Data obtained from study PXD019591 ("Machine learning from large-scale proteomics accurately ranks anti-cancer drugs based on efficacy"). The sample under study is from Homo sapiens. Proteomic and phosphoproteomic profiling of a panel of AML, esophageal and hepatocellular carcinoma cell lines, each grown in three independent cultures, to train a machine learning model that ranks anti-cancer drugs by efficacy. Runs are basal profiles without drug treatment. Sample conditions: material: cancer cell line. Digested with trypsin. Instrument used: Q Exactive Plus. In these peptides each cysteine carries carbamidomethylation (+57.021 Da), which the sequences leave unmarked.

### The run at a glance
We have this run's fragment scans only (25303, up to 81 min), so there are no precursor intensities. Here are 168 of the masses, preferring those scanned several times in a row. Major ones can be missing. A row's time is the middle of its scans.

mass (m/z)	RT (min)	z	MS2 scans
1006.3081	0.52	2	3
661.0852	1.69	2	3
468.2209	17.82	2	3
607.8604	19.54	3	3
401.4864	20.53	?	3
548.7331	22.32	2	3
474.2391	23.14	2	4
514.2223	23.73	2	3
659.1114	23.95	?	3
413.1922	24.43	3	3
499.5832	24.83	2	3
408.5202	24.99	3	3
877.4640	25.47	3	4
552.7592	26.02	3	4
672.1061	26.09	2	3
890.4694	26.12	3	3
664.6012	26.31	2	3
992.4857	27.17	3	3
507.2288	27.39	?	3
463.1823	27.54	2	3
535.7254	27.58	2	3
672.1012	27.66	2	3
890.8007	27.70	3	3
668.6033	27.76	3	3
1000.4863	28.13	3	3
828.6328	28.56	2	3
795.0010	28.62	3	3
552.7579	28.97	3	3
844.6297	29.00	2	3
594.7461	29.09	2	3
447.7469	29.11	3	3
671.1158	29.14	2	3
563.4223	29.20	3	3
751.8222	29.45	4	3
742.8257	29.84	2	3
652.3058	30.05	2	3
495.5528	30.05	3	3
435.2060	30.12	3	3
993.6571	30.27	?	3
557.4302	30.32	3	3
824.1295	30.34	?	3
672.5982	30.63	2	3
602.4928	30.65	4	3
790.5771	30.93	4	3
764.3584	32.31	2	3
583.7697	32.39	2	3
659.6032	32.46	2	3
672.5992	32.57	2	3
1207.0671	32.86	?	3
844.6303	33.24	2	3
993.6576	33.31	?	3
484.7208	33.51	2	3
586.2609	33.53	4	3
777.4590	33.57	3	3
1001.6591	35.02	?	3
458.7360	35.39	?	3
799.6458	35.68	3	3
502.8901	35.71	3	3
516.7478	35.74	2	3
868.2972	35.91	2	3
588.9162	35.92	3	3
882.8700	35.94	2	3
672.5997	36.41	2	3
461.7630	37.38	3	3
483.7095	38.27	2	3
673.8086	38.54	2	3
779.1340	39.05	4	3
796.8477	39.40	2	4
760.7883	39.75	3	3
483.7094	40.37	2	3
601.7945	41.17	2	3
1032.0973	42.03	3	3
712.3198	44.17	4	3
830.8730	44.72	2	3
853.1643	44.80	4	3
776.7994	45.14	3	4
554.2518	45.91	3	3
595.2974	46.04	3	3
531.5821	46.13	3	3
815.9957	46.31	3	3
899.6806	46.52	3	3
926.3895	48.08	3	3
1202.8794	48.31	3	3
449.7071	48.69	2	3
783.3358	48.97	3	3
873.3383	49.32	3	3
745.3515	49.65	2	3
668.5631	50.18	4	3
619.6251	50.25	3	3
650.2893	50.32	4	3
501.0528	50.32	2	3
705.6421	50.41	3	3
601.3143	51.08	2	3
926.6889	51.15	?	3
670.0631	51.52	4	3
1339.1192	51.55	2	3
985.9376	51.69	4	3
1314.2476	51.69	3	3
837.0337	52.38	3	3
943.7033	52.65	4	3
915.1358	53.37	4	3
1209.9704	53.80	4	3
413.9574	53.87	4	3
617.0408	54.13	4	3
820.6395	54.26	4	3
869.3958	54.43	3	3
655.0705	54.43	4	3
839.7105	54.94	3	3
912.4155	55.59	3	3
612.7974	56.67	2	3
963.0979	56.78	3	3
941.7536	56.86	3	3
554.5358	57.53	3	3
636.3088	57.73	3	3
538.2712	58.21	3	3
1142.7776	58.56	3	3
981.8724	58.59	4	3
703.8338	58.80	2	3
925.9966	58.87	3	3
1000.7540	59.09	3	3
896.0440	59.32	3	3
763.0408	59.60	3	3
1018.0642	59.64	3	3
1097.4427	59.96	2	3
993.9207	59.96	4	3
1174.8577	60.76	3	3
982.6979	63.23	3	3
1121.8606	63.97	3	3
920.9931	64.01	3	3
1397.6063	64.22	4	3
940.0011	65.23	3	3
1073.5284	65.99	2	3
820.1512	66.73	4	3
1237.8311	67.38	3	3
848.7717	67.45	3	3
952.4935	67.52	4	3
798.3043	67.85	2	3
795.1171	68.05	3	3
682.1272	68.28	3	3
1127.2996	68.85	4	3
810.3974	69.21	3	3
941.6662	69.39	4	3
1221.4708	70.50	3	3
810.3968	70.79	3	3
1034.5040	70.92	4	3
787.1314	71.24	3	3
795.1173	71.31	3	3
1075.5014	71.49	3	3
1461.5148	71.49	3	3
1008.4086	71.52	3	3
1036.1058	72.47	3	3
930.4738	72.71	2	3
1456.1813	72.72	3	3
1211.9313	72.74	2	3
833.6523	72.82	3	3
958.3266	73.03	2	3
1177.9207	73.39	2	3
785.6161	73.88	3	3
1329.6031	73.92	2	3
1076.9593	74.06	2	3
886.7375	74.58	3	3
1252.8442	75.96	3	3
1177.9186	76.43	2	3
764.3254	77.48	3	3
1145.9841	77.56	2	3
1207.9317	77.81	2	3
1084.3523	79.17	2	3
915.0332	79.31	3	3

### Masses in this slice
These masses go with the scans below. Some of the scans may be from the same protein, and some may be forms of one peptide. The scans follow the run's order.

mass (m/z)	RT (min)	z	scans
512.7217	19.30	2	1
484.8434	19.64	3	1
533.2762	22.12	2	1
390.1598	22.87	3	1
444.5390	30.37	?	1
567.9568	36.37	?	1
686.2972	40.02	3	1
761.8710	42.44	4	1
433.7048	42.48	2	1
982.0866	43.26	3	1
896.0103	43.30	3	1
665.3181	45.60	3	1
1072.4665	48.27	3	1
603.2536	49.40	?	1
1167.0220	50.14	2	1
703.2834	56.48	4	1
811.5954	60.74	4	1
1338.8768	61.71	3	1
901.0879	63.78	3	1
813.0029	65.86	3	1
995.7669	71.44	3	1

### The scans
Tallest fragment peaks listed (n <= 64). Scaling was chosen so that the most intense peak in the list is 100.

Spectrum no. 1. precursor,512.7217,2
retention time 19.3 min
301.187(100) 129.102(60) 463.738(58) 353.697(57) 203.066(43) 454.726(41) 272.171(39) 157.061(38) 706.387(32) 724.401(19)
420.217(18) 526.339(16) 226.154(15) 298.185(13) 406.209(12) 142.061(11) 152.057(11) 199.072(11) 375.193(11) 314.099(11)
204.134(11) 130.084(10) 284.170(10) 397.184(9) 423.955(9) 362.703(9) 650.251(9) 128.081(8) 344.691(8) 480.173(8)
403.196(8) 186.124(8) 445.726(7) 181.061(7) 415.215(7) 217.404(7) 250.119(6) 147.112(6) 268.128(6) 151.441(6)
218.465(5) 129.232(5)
Peak identities: {"301.187": "y3", "129.102": "y1-H2O", "203.066": "b2", "724.401": "y7-H3PO4", "420.217": "y8-H3PO4++", "526.339": "y5", "298.185": "y6-H3PO4++", "314.099": "b3-H2O", "204.134": "y2", "130.084": "y1-NH3", "362.703": "y7-H3PO4++", "186.124": "y2-H2O", "147.112": "y1"}
Best hit: SDES(ph)PKPGK
Estimated probability: 99%

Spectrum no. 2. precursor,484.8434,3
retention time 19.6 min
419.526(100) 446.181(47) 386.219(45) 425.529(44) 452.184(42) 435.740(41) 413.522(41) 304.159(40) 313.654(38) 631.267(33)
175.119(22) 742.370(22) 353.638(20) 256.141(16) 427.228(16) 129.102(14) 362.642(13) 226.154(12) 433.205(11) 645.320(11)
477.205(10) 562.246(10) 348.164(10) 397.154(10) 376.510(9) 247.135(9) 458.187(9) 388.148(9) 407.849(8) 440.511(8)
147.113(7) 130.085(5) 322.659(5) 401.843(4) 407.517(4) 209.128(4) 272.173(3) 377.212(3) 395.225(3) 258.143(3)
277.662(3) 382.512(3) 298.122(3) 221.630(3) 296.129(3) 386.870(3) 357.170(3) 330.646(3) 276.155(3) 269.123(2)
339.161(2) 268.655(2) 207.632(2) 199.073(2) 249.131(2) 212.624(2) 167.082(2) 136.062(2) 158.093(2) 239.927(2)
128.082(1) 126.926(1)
Peak identities: {"452.184": "precursor-H3PO4+++", "304.159": "y2", "313.654": "b5-H3PO4++", "631.267": "y5-H3PO4", "175.119": "y1", "353.638": "b5-H2O++", "256.141": "b4-H3PO4++", "362.642": "b5++", "433.205": "y3", "562.246": "y4", "397.154": "b6-H3PO4++", "221.630": "b3++", "269.123": "b2-NH3", "212.624": "b3-H2O++", "158.093": "y1-NH3"}
Best hit: ERRS(ph)DS(ph)EEER
Estimated probability: 99%

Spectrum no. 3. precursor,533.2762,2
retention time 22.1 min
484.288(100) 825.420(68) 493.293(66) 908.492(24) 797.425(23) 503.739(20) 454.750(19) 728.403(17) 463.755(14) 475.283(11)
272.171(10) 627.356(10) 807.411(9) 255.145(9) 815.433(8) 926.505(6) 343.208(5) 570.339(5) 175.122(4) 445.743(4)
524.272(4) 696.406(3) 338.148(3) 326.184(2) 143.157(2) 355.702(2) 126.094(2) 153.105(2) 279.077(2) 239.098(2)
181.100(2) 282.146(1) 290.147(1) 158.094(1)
Peak identities: nothing assigned
Best hit: unassigned

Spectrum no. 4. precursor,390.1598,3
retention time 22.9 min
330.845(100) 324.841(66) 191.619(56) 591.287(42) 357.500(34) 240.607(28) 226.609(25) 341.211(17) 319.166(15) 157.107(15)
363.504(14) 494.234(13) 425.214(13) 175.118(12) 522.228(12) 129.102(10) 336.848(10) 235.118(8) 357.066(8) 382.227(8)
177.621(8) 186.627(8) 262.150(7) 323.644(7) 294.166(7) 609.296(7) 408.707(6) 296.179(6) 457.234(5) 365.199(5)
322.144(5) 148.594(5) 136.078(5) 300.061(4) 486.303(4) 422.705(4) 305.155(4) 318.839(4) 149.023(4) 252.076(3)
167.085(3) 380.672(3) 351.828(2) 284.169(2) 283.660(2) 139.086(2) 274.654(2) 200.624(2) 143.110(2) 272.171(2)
Peak identities: {"191.619": "b3-H3PO4++", "591.287": "y5-H3PO4", "357.500": "precursor-H3PO4+++", "240.607": "b3++", "157.107": "b2++", "494.234": "y4-H3PO4", "425.214": "y3", "175.118": "y1", "382.227": "b3-H3PO4", "262.150": "y2", "323.644": "b5-H3PO4++", "296.179": "b2-NH3", "148.594": "b2-NH3++"}
Best hit: RRS(ph)PS(ph)YSR
Estimated probability: 98%

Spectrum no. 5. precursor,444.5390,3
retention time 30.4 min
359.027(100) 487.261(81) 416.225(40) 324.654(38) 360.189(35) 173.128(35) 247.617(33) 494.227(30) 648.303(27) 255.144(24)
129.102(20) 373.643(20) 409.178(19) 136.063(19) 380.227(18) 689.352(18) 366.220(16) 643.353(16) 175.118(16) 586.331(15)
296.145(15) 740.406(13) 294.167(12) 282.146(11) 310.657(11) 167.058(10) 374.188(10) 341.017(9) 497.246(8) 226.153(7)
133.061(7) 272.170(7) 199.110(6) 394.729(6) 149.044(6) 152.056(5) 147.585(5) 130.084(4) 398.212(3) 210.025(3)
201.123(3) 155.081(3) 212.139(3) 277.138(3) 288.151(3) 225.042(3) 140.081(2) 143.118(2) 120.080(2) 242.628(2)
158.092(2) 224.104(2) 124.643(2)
Peak identities: {"487.261": "y5", "416.225": "y4", "324.654": "b6-H3PO4++", "247.617": "b4-H3PO4++", "494.227": "b4-H3PO4", "648.303": "b6-H3PO4", "255.144": "y2-NH3", "373.643": "b6++", "643.353": "y7", "175.118": "y1", "586.331": "y6", "296.145": "b5-H3PO4++", "740.406": "y8", "294.167": "b2", "374.188": "b7-H3PO4++", "272.170": "y2", "147.585": "b2++", "398.212": "y4-H2O", "155.081": "int(PG)", "277.138": "b2-NH3", "158.092": "y1-NH3"}
Best hit: HRMS(ph)PGVAGSPR
Estimated probability: 99%

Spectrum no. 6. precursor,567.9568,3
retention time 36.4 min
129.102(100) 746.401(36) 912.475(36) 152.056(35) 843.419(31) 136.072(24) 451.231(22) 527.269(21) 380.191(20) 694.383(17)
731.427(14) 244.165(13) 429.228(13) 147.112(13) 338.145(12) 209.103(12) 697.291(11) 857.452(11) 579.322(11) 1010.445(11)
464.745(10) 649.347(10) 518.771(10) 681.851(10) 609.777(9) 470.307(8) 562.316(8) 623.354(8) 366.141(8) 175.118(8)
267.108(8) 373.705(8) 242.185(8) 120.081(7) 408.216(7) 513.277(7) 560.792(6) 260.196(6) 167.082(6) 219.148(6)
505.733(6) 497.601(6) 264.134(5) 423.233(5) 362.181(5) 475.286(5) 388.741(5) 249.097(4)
Peak identities: {"129.102": "y1-H2O", "746.401": "y8", "912.475": "y10-H3PO4", "451.231": "int(IEHA)", "380.191": "int(IEH)", "147.112": "y1", "338.145": "int(EHA)", "1010.445": "y10", "649.347": "y7", "681.851": "y14-H3PO4++", "609.777": "y12++", "562.316": "y6", "373.705": "y8++", "242.185": "b2", "408.216": "y9-H3PO4++", "560.792": "y12-H3PO4++", "260.196": "y2", "505.733": "y10++", "362.181": "int(IEH-H2O)", "475.286": "y5"}
Best hit: IKIEHAPS(ph)PSSGGTLK
Estimated probability: 99%

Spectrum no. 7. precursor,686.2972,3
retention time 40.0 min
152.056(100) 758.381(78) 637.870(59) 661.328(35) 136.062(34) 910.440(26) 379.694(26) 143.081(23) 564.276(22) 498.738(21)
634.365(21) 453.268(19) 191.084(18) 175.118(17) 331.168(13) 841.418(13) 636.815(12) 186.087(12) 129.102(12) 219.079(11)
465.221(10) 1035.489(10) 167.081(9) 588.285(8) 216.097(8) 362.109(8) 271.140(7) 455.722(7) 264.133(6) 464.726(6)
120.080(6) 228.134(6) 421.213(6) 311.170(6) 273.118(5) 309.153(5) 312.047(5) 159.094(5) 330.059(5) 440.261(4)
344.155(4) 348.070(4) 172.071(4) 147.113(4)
Peak identities: {"758.381": "y6", "661.328": "y5", "379.694": "y6++", "564.276": "y4", "191.084": "a2", "175.118": "y1", "331.168": "y5++", "841.418": "y7-H3PO4", "219.079": "b2", "464.726": "y8-H3PO4++", "228.134": "int(GAV)", "421.213": "y7-H3PO4++", "273.118": "int(SQG)", "344.155": "int(SQGA)"}
Best hit: SMSQGAVANANST(ph)PPPYER
Estimated probability: 85%

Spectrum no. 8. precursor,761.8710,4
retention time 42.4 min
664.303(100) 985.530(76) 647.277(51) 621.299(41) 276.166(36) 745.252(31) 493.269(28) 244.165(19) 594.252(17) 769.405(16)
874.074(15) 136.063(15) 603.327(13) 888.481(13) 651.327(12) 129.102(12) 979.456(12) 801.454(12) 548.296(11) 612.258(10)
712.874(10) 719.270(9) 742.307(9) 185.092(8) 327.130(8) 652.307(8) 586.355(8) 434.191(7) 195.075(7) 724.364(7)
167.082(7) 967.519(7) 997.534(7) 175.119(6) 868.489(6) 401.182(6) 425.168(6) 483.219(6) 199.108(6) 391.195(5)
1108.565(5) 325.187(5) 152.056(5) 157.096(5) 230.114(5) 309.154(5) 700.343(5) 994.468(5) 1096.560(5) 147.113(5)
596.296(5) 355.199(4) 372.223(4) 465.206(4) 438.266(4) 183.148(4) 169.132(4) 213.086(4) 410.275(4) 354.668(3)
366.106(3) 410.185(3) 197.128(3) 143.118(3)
Peak identities: {"985.530": "y9", "493.269": "y9++", "244.165": "y2", "888.481": "y8", "129.102": "y1-H2O", "548.296": "y10-H2O++", "612.258": "b6-H3PO4", "719.270": "int(PST(ph)PQQ)", "327.130": "b3-H2O", "586.355": "y5", "967.519": "y9-H2O", "425.168": "b4-NH3", "483.219": "int(PQQE)", "325.187": "int(PLGG)", "230.114": "b2", "1096.560": "y10-NH3", "147.113": "y1", "355.199": "y3-NH3", "372.223": "y3", "213.086": "b2-NH3", "366.106": "int(PST(ph))"}
Best hit: QTDPST(ph)PQQESSKPLGGIQPSSQTIQPK
Estimated probability: 55%
Not ruled out: QTDPS(ph)TPQQESSKPLGGIQPSSQTIQPK (25%); QTDPSTPQQESS(ph)KPLGGIQPSSQTIQPK (5%); QTDPSTPQQES(ph)SKPLGGIQPSSQTIQPK (5%)

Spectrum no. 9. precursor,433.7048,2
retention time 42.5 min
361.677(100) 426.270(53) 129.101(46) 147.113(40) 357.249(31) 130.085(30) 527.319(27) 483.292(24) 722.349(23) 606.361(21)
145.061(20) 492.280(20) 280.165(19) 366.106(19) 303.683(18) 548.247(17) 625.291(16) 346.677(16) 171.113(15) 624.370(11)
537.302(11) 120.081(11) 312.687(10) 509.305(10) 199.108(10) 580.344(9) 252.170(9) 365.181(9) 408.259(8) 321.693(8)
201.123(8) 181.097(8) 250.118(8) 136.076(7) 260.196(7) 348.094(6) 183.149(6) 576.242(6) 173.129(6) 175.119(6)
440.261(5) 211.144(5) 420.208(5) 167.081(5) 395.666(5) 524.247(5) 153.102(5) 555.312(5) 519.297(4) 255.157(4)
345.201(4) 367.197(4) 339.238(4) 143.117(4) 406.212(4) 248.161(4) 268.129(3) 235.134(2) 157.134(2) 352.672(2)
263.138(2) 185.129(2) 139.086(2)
Peak identities: {"361.677": "y6++", "129.101": "y1-H2O", "147.113": "y1", "357.249": "y3", "130.085": "y1-NH3", "527.319": "y5-H3PO4", "722.349": "y6", "145.061": "b2", "366.106": "int(PS(ph)T)", "625.291": "y5", "624.370": "y6-H3PO4", "312.687": "y6-H3PO4++", "260.196": "y2", "348.094": "int(PS(ph)T-H2O)", "576.242": "int(PS(ph)TPL)", "339.238": "y3-H2O", "352.672": "y6-H2O++"}
Best hit: SGPS(ph)TPLK
Estimated probability: 50%
Not ruled out: SGPST(ph)PLK (45%)

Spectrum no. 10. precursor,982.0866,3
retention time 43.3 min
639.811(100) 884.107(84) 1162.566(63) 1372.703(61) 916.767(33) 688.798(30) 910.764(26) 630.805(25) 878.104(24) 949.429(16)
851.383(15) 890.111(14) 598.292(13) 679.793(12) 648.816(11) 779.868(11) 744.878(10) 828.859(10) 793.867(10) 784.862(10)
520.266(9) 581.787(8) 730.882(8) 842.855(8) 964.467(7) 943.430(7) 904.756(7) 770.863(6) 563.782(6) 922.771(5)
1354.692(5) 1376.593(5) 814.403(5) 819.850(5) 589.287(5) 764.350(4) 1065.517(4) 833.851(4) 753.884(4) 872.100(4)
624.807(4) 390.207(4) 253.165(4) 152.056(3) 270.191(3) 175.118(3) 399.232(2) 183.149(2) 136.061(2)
Peak identities: {"1162.566": "y11", "1372.703": "y13", "949.429": "precursor-H3PO4+++", "851.383": "y8", "520.266": "b9-H3PO4++", "581.787": "y11++", "842.855": "b14-H3PO4++", "964.467": "y9", "563.782": "b10-H3PO4++", "1354.692": "y13-H2O", "814.403": "b7", "764.350": "y7", "1065.517": "y10", "390.207": "y3", "253.165": "b2-NH3", "270.191": "b2", "175.118": "y1", "399.232": "b3"}
Best hit: LREQGTES(ph)RSS(ph)T(ph)PLPTISSSAENTR
Estimated probability: 35%
Not ruled out: LREQGTESRS(ph)S(ph)T(ph)PLPTISSSAENTR (25%); LREQGTES(ph)RS(ph)ST(ph)PLPTISSSAENTR (25%); LREQGTES(ph)RS(ph)S(ph)TPLPTISSSAENTR (10%)

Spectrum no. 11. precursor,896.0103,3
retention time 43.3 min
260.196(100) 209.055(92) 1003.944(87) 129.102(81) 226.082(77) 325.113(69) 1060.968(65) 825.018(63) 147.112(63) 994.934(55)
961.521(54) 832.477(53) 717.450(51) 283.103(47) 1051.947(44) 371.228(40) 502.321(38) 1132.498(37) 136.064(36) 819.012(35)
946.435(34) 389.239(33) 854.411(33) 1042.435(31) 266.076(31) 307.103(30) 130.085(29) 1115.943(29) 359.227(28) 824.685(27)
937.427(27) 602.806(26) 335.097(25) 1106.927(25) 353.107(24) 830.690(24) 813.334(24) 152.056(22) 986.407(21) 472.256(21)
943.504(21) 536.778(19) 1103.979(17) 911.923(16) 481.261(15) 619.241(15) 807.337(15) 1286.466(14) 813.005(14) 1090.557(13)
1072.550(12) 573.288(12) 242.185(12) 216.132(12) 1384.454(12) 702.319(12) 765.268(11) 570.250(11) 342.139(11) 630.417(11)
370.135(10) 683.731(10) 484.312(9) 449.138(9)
Peak identities: {"260.196": "y2", "209.055": "b2-NH3", "129.102": "y1-H2O", "226.082": "b2", "147.112": "y1", "961.521": "y8", "832.477": "y7", "717.450": "y6", "283.103": "b3", "371.228": "y3-H2O", "502.321": "y4", "389.239": "y3", "854.411": "y14-H3PO4++", "266.076": "b3-NH3", "130.085": "y1-NH3", "359.227": "y6++", "602.806": "y10++", "353.107": "b4-NH3", "472.256": "y8-H2O++", "943.504": "y8-H2O", "536.778": "y9-H2O++", "911.923": "y15-H3PO4++", "481.261": "y8++", "1090.557": "y9", "1072.550": "y9-H2O", "242.185": "y2-H2O", "216.132": "int(SK)", "1384.454": "b12-H3PO4", "342.139": "a4", "630.417": "y5", "370.135": "b4", "484.312": "y4-H2O"}
Best hit: (pyro)-QNGSNDS(ph)DRYS(ph)DNEEDSKIELK
Estimated probability: 95%

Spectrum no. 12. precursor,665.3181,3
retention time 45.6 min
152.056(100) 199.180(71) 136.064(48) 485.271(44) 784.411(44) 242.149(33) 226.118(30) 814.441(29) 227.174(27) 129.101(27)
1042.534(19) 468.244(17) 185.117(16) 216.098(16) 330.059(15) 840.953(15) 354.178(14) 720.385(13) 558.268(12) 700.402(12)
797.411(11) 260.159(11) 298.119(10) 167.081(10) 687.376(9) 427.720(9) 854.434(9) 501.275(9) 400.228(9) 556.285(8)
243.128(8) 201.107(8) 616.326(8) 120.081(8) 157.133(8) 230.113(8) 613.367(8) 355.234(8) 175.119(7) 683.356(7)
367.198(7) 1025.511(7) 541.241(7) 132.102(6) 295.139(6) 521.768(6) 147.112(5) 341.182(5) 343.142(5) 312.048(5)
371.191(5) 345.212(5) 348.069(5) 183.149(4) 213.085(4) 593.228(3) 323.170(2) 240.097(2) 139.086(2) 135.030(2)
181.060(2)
Peak identities: {"199.180": "a2", "485.271": "y4", "242.149": "y2-H2O", "814.441": "y7", "227.174": "b2", "1042.534": "y9", "468.244": "y4-NH3", "354.178": "int(PQQ)", "558.268": "int(PMNSK)", "700.402": "y6", "797.411": "y7-NH3", "260.159": "y2", "854.434": "b8-H3PO4", "556.285": "y10-H3PO4++", "613.367": "y5", "355.234": "b3", "1025.511": "y9-NH3", "132.102": "y1", "521.768": "y9++", "343.142": "int(PMN)", "371.191": "y3-NH3"}
Best hit: LLQTTNNS(ph)PMNSKPQQI
Estimated probability: 90%

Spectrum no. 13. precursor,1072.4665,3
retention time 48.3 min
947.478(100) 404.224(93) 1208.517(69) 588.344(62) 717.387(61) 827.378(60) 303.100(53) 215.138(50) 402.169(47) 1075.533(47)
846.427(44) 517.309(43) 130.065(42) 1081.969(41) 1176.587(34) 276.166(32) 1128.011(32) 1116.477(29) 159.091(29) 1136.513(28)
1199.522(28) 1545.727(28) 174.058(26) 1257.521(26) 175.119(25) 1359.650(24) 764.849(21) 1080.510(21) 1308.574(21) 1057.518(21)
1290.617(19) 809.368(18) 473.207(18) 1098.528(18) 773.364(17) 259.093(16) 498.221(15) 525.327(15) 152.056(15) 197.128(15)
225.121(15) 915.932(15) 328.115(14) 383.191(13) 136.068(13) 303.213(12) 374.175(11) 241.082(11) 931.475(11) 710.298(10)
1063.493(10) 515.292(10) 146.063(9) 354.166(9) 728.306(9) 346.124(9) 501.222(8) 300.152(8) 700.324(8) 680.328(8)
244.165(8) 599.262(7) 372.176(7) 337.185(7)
Peak identities: {"947.478": "y8", "404.224": "y3", "588.344": "y5", "717.387": "y6", "827.378": "b7-H2O", "215.138": "a2", "1075.533": "y9", "846.427": "y7", "517.309": "y4", "1176.587": "y10", "276.166": "y2", "159.091": "imm(W)", "1545.727": "y13-H3PO4", "175.119": "y1", "1359.650": "y12-H3PO4", "1080.510": "b10-H2O", "1057.518": "y9-H2O", "1290.617": "y11", "1098.528": "b10", "773.364": "y13-H3PO4++", "259.093": "int(EE)", "498.221": "int(PGVED)", "225.121": "b2-H2O", "328.115": "int(EES-H2O)", "383.191": "int(EPGV)", "241.082": "int(EE-H2O)", "354.166": "b3-H2O", "346.124": "int(EES)", "501.222": "b4", "680.328": "y12-H3PO4++", "599.262": "int(PGVEDT)", "372.176": "b3"}
Best hit: EIEESKEPGVEDTEWS(ph)NTQTEEAIQTR
Estimated probability: 99%

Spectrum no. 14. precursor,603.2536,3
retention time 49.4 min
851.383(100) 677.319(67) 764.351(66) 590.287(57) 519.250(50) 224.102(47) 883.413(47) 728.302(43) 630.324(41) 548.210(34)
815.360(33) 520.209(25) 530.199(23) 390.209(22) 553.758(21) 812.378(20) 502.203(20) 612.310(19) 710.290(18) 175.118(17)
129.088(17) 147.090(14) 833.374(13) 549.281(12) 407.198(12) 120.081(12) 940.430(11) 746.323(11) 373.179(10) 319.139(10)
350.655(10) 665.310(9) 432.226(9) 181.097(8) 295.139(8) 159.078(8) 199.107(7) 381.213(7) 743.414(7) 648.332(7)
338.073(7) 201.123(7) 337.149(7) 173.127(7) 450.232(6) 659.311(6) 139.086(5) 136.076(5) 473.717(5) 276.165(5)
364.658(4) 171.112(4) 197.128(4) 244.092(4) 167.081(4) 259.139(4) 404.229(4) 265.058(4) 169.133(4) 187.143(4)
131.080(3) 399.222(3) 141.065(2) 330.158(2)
Peak identities: {"851.383": "y8", "677.319": "y6", "764.351": "y7", "590.287": "y5", "519.250": "y4", "548.210": "b5-H3PO4", "390.209": "y3", "175.118": "y1", "833.374": "y8-H2O", "373.179": "y3-NH3", "181.097": "int(PT-H2O)", "199.107": "int(PT)", "338.073": "b3-H3PO4", "201.123": "int(IS)", "173.127": "int(IS-CO)", "659.311": "y6-H2O", "276.165": "y2", "171.112": "int(PT-CO)", "244.092": "int(EN)", "259.139": "y2-NH3", "399.222": "int(PTIS)", "330.158": "y6-H2O++"}
Best hit: S(ph)ST(ph)PLPTISSSAENTR
Estimated probability: 40%
Not ruled out: SS(ph)T(ph)PLPTISSSAENTR (30%); S(ph)S(ph)TPLPTISSSAENTR (25%)

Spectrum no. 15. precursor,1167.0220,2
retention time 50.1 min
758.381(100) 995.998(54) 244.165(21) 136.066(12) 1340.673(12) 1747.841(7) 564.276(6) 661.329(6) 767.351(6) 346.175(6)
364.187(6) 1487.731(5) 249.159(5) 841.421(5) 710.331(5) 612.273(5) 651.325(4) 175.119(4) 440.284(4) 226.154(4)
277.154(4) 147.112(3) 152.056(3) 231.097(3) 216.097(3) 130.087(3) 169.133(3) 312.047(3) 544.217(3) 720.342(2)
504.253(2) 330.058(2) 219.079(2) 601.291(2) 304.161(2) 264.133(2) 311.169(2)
Relative to scan 7, this peptide measures about 276.16 Da heavier. Shared peaks include that scan's y1, y4, y5 and y6.
Peak identities: {"758.381": "y6", "564.276": "y4", "661.329": "y5", "346.175": "b3-H2O", "364.187": "b3", "249.159": "a2", "841.421": "y7-H3PO4", "175.119": "y1", "277.154": "b2", "216.097": "int(SQ)", "219.079": "int(SM)", "304.161": "y2"}
Best hit: YLSMSQGAVANANST(ph)PPPYER
Estimated probability: 85%
Not ruled out: YLSMSQGAVANANS(ph)TPPPYER (10%)

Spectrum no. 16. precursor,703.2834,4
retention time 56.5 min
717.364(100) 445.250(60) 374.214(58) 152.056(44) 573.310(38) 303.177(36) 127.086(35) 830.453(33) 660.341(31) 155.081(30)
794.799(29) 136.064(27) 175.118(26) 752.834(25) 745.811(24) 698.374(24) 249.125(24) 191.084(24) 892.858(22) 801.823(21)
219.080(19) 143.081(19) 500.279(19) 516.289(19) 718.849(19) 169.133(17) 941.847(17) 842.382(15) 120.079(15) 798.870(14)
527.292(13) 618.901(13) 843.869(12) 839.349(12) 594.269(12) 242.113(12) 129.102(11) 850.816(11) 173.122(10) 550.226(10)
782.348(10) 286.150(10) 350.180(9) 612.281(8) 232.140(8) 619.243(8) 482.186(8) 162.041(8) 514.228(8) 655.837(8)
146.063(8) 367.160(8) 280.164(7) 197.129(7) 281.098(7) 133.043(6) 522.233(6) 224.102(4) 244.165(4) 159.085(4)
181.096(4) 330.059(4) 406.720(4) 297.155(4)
Peak identities: {"717.364": "y9", "445.250": "y5", "374.214": "y4", "573.310": "y7", "303.177": "y3", "127.086": "a2", "830.453": "y10", "660.341": "y8", "155.081": "b2", "175.118": "y1", "143.081": "int(AA)", "516.289": "y6", "169.133": "int(PV-CO)", "941.847": "b16-H3PO4++", "120.079": "imm(F)", "286.150": "y3-NH3", "350.180": "y9-H2O++", "232.140": "y2", "514.228": "b5", "367.160": "b4", "197.129": "int(PV)", "406.720": "y10-H2O++"}
Best hit: GPPDFS(ph)S(ph)DEEREPT(ph)PVLGSGAAAAGR
Estimated probability: 85%

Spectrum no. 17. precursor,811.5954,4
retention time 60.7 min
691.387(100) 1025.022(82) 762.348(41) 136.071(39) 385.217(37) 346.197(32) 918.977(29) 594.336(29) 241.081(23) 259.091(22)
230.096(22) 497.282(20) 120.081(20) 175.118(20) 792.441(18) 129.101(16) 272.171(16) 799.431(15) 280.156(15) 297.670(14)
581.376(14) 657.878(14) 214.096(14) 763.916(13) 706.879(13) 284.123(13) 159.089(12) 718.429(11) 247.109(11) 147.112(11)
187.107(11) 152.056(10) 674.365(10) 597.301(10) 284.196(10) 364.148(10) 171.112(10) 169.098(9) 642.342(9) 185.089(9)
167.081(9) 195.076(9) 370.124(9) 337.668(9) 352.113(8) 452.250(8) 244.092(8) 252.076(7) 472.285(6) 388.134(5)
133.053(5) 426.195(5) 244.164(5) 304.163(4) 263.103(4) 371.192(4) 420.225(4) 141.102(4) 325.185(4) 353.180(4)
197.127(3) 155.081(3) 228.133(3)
Peak identities: {"691.387": "y6", "346.197": "y6++", "594.336": "y5", "497.282": "y4", "175.118": "y1", "792.441": "y7", "272.171": "y2", "297.670": "y5++", "674.365": "y6-NH3", "284.196": "b3", "171.112": "b2", "370.124": "int(EEE-H2O)", "388.134": "int(EEE)", "420.225": "int(PPPQ)"}
Best hit: IGLLGEYGGDSDY(ph)EEEEEEEQTPPPQPR
Estimated probability: 35%
Not ruled out: IGLLGEY(ph)GGDSDYEEEEEEEQTPPPQPR (30%); IGLLGEYGGDS(ph)DYEEEEEEEQTPPPQPR (20%)

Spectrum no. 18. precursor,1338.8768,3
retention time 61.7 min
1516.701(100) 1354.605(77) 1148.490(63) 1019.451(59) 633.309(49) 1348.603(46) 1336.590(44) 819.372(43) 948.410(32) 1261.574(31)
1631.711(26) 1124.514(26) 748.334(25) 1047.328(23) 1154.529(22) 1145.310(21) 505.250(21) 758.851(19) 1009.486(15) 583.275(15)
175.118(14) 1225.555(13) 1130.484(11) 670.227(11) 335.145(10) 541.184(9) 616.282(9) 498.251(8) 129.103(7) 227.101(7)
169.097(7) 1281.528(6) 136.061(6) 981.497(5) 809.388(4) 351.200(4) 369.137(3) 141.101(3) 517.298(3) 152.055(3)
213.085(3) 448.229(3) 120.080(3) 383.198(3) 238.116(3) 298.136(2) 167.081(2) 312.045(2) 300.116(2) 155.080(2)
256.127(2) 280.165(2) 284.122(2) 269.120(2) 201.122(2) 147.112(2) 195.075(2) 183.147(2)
Peak identities: {"1516.701": "y14", "1354.605": "b12", "1148.490": "y10", "1019.451": "y9", "633.309": "y5", "1348.603": "y12", "1336.590": "b12-H2O", "819.372": "y7", "948.410": "y8", "1261.574": "y11", "1631.711": "y15", "1124.514": "b10", "748.334": "y6", "505.250": "y4", "758.851": "y14++", "1009.486": "b9", "583.275": "b5", "175.118": "y1", "1225.555": "b11", "1130.484": "y10-H2O", "335.145": "y2", "616.282": "y5-NH3", "498.251": "int(PASLE)", "227.101": "int(PE)", "169.097": "int(AP)", "981.497": "a9", "141.101": "int(AP-CO)", "213.085": "int(DP)", "448.229": "y3", "383.198": "int(PER)", "238.116": "int(PAS-H2O)", "298.136": "b3", "300.116": "int(PSD)", "256.127": "int(PAS)", "284.122": "int(DPA)", "201.122": "int(SL)"}
Best hit: EAPERPSLEDTEPSDS(ph)GDEMMDPASLEAEADQGLCR
Estimated probability: 60%
Not ruled out: EAPERPSLEDTEPS(ph)DSGDEMMDPASLEAEADQGLCR (40%)

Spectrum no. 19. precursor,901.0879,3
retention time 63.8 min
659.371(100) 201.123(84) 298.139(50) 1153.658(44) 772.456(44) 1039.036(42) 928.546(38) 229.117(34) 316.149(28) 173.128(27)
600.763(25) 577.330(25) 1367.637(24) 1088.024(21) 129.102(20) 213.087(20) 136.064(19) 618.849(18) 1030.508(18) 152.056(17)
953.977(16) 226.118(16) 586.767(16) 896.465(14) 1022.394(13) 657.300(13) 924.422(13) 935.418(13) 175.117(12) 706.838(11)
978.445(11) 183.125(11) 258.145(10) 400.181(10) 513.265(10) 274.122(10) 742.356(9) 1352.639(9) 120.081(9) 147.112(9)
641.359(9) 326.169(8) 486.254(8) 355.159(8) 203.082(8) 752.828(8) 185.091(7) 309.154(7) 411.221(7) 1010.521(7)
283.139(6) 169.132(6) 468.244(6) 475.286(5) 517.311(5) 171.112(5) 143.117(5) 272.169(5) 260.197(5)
Peak identities: {"659.371": "y6", "201.123": "a2", "298.139": "b3-H2O", "1153.658": "y11", "772.456": "y7", "928.546": "y9", "229.117": "b2", "316.149": "b3", "577.330": "y11++", "1088.024": "y20-H3PO4++", "129.102": "y1-H2O", "618.849": "y12-H3PO4++", "226.118": "int(PQ)", "258.145": "int(SLG)", "400.181": "int(PSSQ)", "513.265": "int(PSSQL)", "147.112": "y1", "641.359": "y6-H2O", "486.254": "b5", "185.091": "int(PS)", "411.221": "b4-H2O", "283.139": "int(PQG)", "468.244": "b5-H2O", "475.286": "y4", "171.112": "int(LG)", "143.117": "int(LG-CO)", "260.197": "y2"}
Best hit: DLSLGLDDS(ph)RTNT(ph)PQGVLPSSQLK
Estimated probability: 70%
Not ruled out: DLSLGLDDSRT(ph)NT(ph)PQGVLPSSQLK (25%)

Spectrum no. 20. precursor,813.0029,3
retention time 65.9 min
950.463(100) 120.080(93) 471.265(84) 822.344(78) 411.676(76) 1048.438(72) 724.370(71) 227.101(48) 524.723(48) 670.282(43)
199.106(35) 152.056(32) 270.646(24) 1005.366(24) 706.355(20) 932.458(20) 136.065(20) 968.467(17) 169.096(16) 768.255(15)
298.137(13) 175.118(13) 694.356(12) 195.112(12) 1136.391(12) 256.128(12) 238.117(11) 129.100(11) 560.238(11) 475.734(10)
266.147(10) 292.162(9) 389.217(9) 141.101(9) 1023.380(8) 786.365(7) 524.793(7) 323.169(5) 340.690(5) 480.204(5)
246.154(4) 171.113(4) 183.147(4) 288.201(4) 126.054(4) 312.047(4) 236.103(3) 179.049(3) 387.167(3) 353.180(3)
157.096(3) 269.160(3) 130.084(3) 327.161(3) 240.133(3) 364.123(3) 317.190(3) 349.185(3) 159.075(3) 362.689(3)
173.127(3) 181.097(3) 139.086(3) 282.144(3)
Peak identities: {"950.463": "y10-H3PO4", "120.080": "imm(F)", "471.265": "y5", "822.344": "y8", "411.676": "y8++", "1048.438": "y10", "724.370": "y8-H3PO4", "227.101": "int(PE)", "524.723": "y10++", "670.282": "b7-H3PO4", "199.106": "int(PE-CO)", "270.646": "y6-H3PO4++", "1005.366": "b10-H2O", "169.096": "int(PA)", "768.255": "b7", "298.137": "int(APE)", "175.118": "y1", "256.128": "int(PAS)", "238.117": "int(PAS-H2O)", "560.238": "y11++", "475.734": "y10-H3PO4++", "141.101": "int(PA-CO)", "1023.380": "b10", "246.154": "y2", "364.123": "int(S(ph)PV)", "317.190": "y3", "159.075": "b2", "362.689": "y8-H3PO4++"}
Best hit: SAMDS(ph)PVPASM(ox)FAPEPSS(ph)PGAAR via the M+1 peak
Estimated probability: 85%

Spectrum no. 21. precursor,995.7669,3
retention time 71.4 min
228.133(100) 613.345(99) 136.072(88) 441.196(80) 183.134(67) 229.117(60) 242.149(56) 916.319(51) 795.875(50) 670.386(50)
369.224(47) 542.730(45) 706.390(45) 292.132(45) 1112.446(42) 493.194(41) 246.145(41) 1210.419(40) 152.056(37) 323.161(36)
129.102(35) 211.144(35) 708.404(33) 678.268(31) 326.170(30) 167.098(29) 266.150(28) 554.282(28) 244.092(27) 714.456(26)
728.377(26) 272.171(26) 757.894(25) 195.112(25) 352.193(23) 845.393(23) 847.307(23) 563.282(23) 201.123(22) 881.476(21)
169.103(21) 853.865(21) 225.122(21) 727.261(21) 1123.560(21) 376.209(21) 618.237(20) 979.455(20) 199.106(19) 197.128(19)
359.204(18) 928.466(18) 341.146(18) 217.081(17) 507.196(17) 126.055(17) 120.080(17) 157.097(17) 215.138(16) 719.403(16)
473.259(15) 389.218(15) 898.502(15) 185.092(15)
Peak identities: {"228.133": "y2-H2O", "229.117": "y2-NH3", "1112.446": "b12-H3PO4", "246.145": "y2", "1210.419": "b12", "678.268": "b14-H3PO4++", "847.307": "b9", "727.261": "b14++", "618.237": "b6", "507.196": "b11-H3PO4++"}
Best hit: KGSDDDGGDS(ph)PVQDIDTPEVDLYQLQV
Estimated probability: 90%

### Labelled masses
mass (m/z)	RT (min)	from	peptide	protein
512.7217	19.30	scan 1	SDES(ph)PKPGK	ANLN
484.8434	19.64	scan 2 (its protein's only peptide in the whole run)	ERRS(ph)DS(ph)EEER	CACTIN (rests on one peptide)
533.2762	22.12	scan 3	not assigned	-
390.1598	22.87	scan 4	RRS(ph)PS(ph)YSR	CDK13 (or a close relative)
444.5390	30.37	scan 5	HRMS(ph)PGVAGSPR	NCOA2
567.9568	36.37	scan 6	IKIEHAPS(ph)PSSGGTLK	CDK13
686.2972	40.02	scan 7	SMSQGAVANANST(ph)PPPYER	RBM14
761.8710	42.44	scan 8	QTDPST(ph)PQQESSKPLGGIQPSSQTIQPK (site uncertain)	CDK13
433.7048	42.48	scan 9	SGPS(ph)TPLK (site uncertain)	C2CD5
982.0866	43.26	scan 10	LREQGTES(ph)RSS(ph)T(ph)PLPTISSSAENTR (site uncertain)	TMPO
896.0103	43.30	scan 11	(pyro)-QNGSNDS(ph)DRYS(ph)DNEEDSKIELK	TMPO
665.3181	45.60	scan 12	LLQTTNNS(ph)PMNSKPQQI	GTPBP1
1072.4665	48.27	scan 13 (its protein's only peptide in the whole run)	EIEESKEPGVEDTEWS(ph)NTQTEEAIQTR	VRK1 (rests on one peptide)
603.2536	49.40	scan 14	S(ph)ST(ph)PLPTISSSAENTR (site uncertain)	TMPO
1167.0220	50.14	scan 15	YLSMSQGAVANANST(ph)PPPYER (site uncertain)	RBM14
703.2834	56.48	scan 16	GPPDFS(ph)S(ph)DEEREPT(ph)PVLGSGAAAAGR	TMPO
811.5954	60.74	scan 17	IGLLGEYGGDSDY(ph)EEEEEEEQTPPPQPR (site uncertain)	RBM6
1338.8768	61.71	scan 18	EAPERPSLEDTEPSDS(ph)GDEMMDPASLEAEADQGLCR (site uncertain)	NSMCE4A
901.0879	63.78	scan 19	DLSLGLDDS(ph)RTNT(ph)PQGVLPSSQLK (site uncertain)	CDK13
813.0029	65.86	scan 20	SAMDS(ph)PVPASM(ox)FAPEPSS(ph)PGAAR via the M+1 peak	GTPBP1
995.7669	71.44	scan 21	KGSDDDGGDS(ph)PVQDIDTPEVDLYQLQV	SAP30

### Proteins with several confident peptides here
- Scans 4, 6, 8 and 19: 4 peptides of Cyclin-dependent kinase 13 (CDK13, Q14004). These scans cover residues 365-372, 518-533, 1046-1069 and 1142-1169 of its 1512 residues. 1 of the peptides could also come from a close relative.
- Scans 7 and 15: 2 peptides of RNA-binding protein 14 (RBM14, Q96PK6). These scans cover residues 558-578 of its 669 residues.
- Scans 10, 11, 14 and 16: 4 peptides of Lamina-associated polypeptide 2, isoforms beta/gamma (TMPO, P42167). These scans cover residues 61-86 and 149-195 of its 454 residues.
- Scans 12 and 20: 2 peptides of GTP-binding protein 1 (GTPBP1, O00178). These scans cover residues 8-30 and 573-589 of its 669 residues.